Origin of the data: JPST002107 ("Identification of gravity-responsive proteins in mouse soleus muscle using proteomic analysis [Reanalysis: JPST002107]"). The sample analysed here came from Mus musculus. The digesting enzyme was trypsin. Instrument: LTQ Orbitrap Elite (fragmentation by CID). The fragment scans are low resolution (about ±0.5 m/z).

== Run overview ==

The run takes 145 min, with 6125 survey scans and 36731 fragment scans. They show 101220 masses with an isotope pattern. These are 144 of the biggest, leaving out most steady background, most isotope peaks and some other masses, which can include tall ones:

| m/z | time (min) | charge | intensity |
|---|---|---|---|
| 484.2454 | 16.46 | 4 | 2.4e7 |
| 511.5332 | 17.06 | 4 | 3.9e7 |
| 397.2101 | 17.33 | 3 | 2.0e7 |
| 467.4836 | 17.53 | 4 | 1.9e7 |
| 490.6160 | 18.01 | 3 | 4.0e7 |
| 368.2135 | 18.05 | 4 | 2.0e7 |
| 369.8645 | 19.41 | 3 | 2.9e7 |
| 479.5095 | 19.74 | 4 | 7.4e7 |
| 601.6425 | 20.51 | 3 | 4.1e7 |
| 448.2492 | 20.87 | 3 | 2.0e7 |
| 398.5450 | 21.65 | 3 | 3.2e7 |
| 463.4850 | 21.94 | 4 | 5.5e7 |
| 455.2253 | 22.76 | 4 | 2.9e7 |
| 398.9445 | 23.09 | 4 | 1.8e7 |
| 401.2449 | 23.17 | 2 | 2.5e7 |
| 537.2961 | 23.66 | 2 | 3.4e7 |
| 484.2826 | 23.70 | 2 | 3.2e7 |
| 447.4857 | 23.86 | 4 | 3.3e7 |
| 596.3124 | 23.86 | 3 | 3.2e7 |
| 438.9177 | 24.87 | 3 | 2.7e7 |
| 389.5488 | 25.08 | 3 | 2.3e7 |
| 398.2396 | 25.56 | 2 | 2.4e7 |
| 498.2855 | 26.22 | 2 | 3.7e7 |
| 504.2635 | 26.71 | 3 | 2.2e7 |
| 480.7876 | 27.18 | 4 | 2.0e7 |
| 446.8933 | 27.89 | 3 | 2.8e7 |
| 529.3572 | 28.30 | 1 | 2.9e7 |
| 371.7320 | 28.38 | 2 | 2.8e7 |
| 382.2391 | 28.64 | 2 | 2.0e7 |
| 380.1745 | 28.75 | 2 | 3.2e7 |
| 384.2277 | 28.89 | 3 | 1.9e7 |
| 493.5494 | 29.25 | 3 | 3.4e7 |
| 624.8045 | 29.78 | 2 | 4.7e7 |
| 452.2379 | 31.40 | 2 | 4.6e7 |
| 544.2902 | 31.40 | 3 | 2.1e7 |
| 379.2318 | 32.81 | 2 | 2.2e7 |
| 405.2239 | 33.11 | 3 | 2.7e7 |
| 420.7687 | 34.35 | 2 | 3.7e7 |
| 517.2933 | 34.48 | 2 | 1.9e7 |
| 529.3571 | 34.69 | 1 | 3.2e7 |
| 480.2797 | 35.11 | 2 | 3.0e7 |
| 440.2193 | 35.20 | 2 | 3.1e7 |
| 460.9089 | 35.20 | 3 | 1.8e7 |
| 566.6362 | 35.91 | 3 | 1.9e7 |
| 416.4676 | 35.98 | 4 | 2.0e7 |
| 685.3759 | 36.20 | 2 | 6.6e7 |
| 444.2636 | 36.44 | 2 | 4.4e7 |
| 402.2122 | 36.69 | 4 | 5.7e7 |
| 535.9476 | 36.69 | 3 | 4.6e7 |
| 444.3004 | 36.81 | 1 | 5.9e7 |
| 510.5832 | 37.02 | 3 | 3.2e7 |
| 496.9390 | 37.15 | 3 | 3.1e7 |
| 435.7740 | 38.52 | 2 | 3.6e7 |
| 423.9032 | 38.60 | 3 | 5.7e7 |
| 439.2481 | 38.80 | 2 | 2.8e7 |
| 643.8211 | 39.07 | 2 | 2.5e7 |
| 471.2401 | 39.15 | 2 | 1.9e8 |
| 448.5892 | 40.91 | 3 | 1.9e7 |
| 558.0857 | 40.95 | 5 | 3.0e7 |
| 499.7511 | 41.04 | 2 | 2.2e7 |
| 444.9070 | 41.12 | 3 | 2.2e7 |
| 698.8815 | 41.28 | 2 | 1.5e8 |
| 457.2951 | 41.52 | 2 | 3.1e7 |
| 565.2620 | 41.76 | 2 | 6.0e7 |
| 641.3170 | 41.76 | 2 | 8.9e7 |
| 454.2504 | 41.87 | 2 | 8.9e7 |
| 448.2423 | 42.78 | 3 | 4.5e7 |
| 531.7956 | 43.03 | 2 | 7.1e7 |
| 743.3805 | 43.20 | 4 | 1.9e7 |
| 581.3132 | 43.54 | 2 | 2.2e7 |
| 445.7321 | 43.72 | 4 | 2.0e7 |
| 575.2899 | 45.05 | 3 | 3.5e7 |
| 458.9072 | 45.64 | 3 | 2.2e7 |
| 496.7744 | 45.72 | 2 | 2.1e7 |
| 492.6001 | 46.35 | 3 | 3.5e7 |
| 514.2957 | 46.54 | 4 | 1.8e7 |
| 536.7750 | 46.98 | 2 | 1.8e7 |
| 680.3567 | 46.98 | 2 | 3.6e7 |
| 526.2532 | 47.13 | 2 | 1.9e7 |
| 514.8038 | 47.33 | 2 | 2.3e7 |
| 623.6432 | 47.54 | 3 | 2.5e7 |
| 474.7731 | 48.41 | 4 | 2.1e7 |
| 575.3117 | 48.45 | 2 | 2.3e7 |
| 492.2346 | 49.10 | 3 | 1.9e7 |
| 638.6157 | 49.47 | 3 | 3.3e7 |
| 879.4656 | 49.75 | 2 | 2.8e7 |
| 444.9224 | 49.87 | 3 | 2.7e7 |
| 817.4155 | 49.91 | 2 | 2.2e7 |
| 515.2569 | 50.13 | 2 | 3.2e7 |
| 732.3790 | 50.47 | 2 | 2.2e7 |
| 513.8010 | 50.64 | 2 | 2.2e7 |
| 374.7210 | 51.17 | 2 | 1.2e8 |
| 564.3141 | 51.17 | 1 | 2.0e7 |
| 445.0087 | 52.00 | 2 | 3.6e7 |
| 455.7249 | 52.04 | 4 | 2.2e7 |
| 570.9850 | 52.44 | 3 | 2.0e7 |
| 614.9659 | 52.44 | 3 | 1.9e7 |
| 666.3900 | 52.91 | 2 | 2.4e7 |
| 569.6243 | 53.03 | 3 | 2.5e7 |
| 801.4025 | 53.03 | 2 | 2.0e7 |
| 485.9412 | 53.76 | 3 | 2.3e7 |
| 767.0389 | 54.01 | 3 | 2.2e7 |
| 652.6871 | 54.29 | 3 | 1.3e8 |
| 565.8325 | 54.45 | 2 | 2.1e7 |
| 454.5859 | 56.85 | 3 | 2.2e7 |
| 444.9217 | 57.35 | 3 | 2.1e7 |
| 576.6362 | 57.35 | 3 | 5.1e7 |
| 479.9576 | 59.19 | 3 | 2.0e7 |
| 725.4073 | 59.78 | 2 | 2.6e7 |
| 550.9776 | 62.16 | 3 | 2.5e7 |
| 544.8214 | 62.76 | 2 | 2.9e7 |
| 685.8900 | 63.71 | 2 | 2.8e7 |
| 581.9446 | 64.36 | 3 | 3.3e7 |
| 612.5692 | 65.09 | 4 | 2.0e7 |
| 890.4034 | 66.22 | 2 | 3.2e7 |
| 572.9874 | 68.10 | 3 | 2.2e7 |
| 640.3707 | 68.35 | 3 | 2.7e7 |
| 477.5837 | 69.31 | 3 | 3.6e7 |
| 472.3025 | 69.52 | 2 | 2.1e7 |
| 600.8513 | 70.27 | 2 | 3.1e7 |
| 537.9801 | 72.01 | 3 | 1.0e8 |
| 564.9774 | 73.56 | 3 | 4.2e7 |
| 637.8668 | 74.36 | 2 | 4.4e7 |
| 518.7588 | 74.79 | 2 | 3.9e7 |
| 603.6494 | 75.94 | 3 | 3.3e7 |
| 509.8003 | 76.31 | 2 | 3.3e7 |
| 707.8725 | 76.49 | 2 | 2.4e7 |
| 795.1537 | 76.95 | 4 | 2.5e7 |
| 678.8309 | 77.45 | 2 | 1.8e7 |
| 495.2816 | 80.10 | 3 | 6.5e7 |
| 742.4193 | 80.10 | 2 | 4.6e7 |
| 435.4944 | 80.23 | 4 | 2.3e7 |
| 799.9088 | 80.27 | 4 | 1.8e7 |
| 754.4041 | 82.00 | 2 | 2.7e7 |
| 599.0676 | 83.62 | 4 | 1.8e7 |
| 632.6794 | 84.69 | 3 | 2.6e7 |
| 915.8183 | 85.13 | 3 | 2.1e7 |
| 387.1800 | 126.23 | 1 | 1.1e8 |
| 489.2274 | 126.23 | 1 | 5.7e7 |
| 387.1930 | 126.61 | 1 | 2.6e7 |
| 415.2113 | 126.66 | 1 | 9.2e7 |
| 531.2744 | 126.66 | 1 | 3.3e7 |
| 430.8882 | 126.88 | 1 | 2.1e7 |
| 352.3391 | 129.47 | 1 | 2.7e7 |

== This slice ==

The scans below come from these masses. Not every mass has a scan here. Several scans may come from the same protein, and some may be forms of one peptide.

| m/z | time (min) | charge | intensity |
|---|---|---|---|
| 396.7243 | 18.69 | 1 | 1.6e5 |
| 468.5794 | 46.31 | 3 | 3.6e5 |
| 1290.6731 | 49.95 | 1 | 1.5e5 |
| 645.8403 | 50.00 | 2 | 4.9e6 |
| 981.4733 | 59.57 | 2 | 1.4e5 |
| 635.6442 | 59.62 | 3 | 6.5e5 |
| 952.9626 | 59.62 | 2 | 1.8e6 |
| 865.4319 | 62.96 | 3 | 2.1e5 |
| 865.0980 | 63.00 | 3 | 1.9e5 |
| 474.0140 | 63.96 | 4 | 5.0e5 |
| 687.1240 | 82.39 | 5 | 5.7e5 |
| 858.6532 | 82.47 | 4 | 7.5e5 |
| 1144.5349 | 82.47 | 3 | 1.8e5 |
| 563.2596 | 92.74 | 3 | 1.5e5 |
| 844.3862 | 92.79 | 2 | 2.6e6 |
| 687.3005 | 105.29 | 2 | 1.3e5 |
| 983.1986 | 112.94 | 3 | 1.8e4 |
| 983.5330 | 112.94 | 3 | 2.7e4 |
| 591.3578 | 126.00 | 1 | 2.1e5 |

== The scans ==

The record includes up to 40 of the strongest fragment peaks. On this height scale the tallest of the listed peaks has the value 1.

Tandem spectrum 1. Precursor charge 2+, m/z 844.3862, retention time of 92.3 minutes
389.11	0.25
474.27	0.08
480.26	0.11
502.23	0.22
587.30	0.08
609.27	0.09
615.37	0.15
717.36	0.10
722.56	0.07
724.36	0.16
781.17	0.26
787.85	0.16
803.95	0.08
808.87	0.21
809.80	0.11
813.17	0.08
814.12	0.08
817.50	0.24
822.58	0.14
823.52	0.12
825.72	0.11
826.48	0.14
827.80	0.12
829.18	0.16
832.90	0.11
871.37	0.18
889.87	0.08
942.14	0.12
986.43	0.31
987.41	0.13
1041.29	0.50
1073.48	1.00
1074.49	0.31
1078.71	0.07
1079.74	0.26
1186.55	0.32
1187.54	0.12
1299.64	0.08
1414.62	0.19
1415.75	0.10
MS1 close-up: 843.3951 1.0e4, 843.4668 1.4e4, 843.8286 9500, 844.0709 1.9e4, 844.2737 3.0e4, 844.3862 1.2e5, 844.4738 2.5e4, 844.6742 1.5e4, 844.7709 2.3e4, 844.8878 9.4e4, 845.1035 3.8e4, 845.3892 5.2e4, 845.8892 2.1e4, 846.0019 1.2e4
Call: IC[+57.0215]DLLSDFDEFSAR
Conf.: secure
Assignments:
389.11 b3+
474.27 a4+
480.26 y4+
502.23 b4+
587.30 a5+
609.27 y5+
615.37 b5+
724.36 y6+
787.85 y13++
817.50 b7+
871.37 y7+
986.43 y8+
987.41 y8+ 13C
1073.48 y9+
1074.49 y9+ 13C
1186.55 y10+
1187.54 y10+ 13C
1299.64 y11+
1414.62 y12+
1415.75 y12+ 13C

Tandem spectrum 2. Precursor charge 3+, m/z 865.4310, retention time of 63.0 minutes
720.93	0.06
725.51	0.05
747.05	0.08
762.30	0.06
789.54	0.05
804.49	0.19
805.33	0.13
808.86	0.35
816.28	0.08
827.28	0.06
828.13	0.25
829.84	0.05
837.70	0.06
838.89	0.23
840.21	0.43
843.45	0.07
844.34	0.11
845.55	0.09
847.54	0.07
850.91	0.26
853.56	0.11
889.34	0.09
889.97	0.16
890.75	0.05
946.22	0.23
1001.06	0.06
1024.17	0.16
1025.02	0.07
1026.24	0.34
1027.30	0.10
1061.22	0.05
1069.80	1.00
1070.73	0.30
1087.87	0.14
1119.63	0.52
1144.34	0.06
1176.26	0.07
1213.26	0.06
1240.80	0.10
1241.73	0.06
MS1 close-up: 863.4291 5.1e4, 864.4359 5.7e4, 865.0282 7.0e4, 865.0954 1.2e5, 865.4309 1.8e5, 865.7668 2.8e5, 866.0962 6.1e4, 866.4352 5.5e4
Call: no peptide assigned

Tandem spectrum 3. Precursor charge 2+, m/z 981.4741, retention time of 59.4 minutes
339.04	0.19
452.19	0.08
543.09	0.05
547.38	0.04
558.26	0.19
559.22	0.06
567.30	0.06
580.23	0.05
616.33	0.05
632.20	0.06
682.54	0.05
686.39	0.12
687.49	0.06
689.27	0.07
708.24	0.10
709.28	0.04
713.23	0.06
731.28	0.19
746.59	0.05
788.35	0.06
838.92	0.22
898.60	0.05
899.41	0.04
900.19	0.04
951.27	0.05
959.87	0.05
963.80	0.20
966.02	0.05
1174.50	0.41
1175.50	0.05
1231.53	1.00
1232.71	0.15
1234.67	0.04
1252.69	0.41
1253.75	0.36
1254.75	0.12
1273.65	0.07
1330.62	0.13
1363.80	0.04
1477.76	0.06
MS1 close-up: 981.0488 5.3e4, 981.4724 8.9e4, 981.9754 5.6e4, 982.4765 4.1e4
Call: AAVDAGFVPNDM[+57.0215]QVGQTGK
Conf.: outside chance
Runners-up: AAVDAGFVPNDMQVGQTGK[+57.0215] (outside chance); AAVDAGFVPND[+57.0215]MQVGQTGK (outside chance)
The fragments leave the site open.
Assignments for the leading candidate:
339.04 b4-H2O+
616.33 y11++
632.20 b7+
713.23 b8-H2O+
731.28 b8+
1231.53 y11+
1232.71 y11+ 13C
1330.62 y12+
1477.76 y13+

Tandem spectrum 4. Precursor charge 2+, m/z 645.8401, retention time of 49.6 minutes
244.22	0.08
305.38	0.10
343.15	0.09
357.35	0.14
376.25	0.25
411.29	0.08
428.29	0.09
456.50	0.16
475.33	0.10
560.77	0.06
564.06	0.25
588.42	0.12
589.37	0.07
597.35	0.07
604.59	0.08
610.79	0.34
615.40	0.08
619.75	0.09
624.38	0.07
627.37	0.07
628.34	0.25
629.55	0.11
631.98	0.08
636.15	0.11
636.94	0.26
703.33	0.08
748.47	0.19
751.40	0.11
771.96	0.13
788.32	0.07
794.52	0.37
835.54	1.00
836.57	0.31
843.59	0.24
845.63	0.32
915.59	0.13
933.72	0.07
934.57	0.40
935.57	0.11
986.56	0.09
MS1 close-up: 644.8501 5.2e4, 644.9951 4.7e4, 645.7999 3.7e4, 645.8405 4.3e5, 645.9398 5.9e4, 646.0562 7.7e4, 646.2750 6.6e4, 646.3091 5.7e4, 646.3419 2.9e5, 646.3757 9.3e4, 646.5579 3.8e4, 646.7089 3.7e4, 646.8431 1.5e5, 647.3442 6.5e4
Call: LGGEVSC[+57.0215]LVAGTK
Conf.: secure
Assignments:
305.38 y3+
357.35 b4+
376.25 y4+
428.29 a5+
475.33 y5+
560.77 y11++
588.42 y6+
636.94 prec-H2O++
703.33 b7+
748.47 y7+
835.54 y8+
836.57 y8+ 13C
915.59 b9+
934.57 y9+
935.57 y9+ 13C
986.56 b10+

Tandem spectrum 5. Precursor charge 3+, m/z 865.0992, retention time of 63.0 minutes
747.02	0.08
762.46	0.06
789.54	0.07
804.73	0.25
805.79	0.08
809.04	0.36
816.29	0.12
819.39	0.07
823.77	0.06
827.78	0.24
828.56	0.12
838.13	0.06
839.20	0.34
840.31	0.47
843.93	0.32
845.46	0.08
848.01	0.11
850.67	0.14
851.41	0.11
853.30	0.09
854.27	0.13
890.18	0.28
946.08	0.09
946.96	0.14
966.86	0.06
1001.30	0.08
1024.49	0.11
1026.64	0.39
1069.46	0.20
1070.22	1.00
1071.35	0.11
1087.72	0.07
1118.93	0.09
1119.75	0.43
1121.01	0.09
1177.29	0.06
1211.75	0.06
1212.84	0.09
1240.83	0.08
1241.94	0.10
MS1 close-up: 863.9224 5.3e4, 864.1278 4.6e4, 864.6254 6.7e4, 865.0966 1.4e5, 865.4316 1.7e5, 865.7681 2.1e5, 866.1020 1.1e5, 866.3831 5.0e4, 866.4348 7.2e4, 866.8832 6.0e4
Call: not identified

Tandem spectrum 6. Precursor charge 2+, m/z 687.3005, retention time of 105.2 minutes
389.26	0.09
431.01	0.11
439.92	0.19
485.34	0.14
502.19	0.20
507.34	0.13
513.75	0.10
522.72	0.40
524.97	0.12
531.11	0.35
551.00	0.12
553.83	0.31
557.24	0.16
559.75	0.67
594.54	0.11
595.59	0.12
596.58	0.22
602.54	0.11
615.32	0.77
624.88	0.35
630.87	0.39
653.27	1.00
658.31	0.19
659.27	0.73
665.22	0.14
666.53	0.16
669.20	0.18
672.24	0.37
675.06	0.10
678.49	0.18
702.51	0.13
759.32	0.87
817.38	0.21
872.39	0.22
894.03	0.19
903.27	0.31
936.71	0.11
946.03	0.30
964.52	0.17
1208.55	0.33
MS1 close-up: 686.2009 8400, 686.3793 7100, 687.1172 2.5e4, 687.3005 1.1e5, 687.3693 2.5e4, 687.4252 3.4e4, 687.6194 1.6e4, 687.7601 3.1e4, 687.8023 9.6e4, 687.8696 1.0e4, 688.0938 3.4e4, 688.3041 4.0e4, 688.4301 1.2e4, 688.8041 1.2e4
Compared with scan 1, the neutral mass is about 314.17 Da lighter. Recurring here: that scan's b3+, b4+, b5+ and b7+. Shifted by that mass: scan 1's y7+ to 557.24 (y4+ here), y8+ to 672.24 (y5+ here), y9+ to 759.32 (y6+ here), y10+ to 872.39 (y7+ here).
Call: IC[+57.0215]DLLSDFDEF
Conf.: secure
Assignments:
389.26 b3+
502.19 b4+
557.24 y4+
615.32 b5+
672.24 y5+
678.49 prec-H2O++
702.51 b6+
759.32 y6+
817.38 b7+
872.39 y7+
964.52 b8+
1208.55 b10+

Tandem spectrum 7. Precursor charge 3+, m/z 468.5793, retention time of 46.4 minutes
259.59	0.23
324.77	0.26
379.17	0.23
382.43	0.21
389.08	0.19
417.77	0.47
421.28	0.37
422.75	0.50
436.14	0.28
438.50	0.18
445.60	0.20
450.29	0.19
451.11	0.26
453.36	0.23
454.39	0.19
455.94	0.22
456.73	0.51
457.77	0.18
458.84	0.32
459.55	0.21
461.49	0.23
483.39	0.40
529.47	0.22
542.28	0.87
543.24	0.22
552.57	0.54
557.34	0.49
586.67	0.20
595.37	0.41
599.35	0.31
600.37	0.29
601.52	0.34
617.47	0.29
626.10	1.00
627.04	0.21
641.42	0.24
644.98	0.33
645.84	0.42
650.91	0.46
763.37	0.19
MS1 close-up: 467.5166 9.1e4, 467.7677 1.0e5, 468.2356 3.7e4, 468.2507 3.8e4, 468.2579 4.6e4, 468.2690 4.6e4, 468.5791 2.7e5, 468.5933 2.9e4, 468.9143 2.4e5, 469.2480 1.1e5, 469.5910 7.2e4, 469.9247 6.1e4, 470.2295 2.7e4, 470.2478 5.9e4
Call: LTK[+57.0215]EFSVYMTK
Conf.: outside chance
Runners-up: LTKE[+57.0215]FSVYMTK (outside chance)
The fragments leave the site open.
Assignments for the leading candidate:
379.17 y3+
382.43 b6++
438.50 y7++
529.47 b4+
542.28 y4+
543.24 y4+ 13C
595.37 y9++
641.42 y5+
645.84 y10++
763.37 b6+

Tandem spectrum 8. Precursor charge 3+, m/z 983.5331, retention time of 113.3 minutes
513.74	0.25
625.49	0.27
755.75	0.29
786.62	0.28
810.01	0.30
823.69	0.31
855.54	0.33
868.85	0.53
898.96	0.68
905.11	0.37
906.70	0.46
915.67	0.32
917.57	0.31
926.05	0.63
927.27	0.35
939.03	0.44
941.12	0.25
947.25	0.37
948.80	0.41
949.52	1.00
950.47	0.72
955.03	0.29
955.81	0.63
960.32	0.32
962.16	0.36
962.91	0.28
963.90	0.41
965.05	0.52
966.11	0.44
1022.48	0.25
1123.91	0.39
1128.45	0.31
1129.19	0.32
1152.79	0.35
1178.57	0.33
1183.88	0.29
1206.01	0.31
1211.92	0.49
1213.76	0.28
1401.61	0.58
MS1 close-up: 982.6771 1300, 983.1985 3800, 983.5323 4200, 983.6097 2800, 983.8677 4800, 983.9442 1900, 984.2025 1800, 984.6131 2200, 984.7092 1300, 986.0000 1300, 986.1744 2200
Call: TIVAINKDPEAPIFQVADYGIVADLFK isolated at M+1
Conf.: favoured
Assignments:
513.74 y9++
625.49 b12++
755.75 b14++
855.54 b8+ or y23+++
898.96 y16++
962.16 b18++
1152.79 b11+
1178.57 b22++
1211.92 y11+
1213.76 b23++
1401.61 b26++

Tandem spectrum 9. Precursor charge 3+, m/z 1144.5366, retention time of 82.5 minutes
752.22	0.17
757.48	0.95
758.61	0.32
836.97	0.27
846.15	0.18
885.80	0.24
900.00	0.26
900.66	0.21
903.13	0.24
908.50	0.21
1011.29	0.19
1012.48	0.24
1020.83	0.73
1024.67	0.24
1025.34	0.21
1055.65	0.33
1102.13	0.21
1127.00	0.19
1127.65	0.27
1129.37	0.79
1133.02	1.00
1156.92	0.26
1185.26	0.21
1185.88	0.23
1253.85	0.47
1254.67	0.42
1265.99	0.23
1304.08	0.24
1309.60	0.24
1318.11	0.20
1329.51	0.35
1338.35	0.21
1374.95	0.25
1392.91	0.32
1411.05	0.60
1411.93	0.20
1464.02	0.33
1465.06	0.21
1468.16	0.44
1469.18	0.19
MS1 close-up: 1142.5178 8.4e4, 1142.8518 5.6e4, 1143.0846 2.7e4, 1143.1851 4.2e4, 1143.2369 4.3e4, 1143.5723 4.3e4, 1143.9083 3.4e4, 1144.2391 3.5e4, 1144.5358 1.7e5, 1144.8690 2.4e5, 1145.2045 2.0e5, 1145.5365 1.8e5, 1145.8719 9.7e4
Call: EGSSHNWQHITDQIGMFC[+57.0215]FTGLKPEQVER
Conf.: secure
Assignments:
757.48 y6+
758.61 y6+ 13C
846.15 b15++
885.80 y7+
900.00 y15++
1020.83 y17++
1055.65 y9+
1156.92 y10+
1185.26 y20++
1253.85 y21++
1304.08 y11+
1318.11 y22++
1329.51 b23-H2O++
1338.35 b23++
1374.95 b12-H2O+
1392.91 b12+
1411.05 y23++
1464.02 y12+
1465.06 y12+ 13C
1468.16 y24++

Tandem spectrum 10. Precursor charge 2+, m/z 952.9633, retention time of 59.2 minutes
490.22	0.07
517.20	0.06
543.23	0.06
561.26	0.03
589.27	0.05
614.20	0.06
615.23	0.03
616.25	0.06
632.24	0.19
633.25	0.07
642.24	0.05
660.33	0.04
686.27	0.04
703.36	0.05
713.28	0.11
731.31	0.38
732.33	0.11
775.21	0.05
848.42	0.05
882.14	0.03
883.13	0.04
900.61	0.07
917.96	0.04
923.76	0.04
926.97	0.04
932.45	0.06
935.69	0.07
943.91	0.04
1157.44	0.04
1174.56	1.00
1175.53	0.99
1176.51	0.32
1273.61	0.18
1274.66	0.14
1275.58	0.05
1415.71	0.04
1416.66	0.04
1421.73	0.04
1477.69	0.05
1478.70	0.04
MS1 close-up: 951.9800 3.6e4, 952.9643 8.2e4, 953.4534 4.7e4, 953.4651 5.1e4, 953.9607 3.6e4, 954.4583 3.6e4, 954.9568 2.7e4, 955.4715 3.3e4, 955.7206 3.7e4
Call: AAVDAGFVPNDMQVGQTGK
Conf.: probable
Assignments:
490.22 y5+
589.27 y6+
614.20 b7-H2O+
632.24 b7+
633.25 b7+ 13C
703.36 a8+
713.28 b8-H2O+
731.31 b8+
732.33 b8+ 13C
848.42 y8+
882.14 y17++
943.91 prec-H2O++
1157.44 y11-NH3+
1174.56 y11+
1273.61 y12+
1274.66 y12+ 13C
1415.71 b14+
1416.66 b14+ 13C
1477.69 y14+
1478.70 y14+ 13C

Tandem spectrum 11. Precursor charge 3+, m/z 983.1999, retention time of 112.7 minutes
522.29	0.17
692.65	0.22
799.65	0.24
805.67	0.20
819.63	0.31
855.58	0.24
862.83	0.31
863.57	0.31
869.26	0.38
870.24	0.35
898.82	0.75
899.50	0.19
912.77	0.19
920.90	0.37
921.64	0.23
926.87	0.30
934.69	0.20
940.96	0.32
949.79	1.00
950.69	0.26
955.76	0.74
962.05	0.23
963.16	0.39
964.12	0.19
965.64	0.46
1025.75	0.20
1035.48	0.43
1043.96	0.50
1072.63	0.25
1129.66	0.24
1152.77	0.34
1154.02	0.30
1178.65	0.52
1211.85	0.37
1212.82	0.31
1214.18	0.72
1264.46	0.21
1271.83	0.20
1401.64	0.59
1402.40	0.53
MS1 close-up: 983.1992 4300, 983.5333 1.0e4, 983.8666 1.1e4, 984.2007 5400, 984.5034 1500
Call: TIVAINKDPEAPIFQVADYGIVADLFK
Conf.: probable
Assignments:
522.29 y4+
692.65 y6+
805.67 y7+
819.63 b15++
855.58 b8+
862.83 y8+
869.26 b16++
898.82 y16++
949.79 y26+++
962.05 b18++
1025.75 y9+
1043.96 b19++
1152.77 b11+
1211.85 y11+
1212.82 y11+ 13C
1401.64 b26++

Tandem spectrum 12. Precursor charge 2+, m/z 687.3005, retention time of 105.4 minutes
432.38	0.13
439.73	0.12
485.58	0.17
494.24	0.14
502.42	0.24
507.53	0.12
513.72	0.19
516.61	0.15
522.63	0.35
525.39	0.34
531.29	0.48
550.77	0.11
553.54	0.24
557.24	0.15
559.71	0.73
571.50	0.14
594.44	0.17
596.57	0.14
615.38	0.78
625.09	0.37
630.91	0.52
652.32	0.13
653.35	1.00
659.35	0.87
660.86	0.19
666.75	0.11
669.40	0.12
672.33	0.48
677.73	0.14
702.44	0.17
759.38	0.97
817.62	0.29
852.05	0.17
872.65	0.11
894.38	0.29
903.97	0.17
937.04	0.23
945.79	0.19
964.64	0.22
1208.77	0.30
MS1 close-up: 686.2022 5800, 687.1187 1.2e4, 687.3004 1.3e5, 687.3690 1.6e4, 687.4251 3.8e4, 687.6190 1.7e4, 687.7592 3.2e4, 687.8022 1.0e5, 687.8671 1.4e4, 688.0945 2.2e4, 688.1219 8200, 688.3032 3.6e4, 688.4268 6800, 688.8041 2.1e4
The same precursor as scan 6 and at about the same time. Shared peaks include that scan's b6+, b7+, b8+, b10+, y4+, y5+, y6+ and y7+.
Call: IC[+57.0215]DLLSDFDEF
Conf.: secure
Assignments:
502.42 b4+
557.24 y4+
615.38 b5+
672.33 y5+
702.44 b6+
759.38 y6+
817.62 b7+
872.65 y7+
964.64 b8+
1208.77 b10+

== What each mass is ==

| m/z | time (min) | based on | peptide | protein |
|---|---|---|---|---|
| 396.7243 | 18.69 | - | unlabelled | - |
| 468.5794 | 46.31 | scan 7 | LTK[+57.0215]EFSVYMTK (only a guess) | Got2, if the peptide is right |
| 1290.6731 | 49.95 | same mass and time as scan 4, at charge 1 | LGGEVSC[+57.0215]LVAGTK | Etfa |
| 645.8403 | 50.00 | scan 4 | LGGEVSC[+57.0215]LVAGTK | Etfa |
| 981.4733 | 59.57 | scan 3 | AAVDAGFVPNDM[+57.0215]QVGQTGK (only a guess) | Etfa, if the peptide is right |
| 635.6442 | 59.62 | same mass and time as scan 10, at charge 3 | AAVDAGFVPNDMQVGQTGK | Etfa |
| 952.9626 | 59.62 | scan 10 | AAVDAGFVPNDMQVGQTGK | Etfa |
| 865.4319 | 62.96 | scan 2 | unlabelled | - |
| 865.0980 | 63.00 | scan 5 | unlabelled | - |
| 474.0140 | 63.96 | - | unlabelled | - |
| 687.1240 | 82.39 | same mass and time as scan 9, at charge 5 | EGSSHNWQHITDQIGMFC[+57.0215]FTGLKPEQVER | Got2 |
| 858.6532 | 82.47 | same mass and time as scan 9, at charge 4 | EGSSHNWQHITDQIGMFC[+57.0215]FTGLKPEQVER | Got2 |
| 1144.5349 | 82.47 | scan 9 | EGSSHNWQHITDQIGMFC[+57.0215]FTGLKPEQVER | Got2 |
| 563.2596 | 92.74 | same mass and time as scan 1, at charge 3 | IC[+57.0215]DLLSDFDEFSAR | Adss1 |
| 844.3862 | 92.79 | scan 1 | IC[+57.0215]DLLSDFDEFSAR | Adss1 |
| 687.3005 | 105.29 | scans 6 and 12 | IC[+57.0215]DLLSDFDEF | Adss1 |
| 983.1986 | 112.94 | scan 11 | TIVAINKDPEAPIFQVADYGIVADLFK | Etfa |
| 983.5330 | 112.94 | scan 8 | TIVAINKDPEAPIFQVADYGIVADLFK isolated at M+1 (uncertain) | Etfa, if the peptide is right |
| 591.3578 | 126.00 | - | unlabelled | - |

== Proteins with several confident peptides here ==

- Scans 1, 6 and 12: 2 peptides of Adenylosuccinate synthetase isozyme 1 (Adss1, P28650). These scans cover residues 182-195 of its 457 residues.
- Scans 4, 10 and 11: 3 peptides of Electron transfer flavoprotein subunit alpha, mitochondrial (Etfa, Q99LC5). These scans cover residues 47-59, 250-268 and 295-321 of its 333 residues. Scans 3 and 8 may belong here too.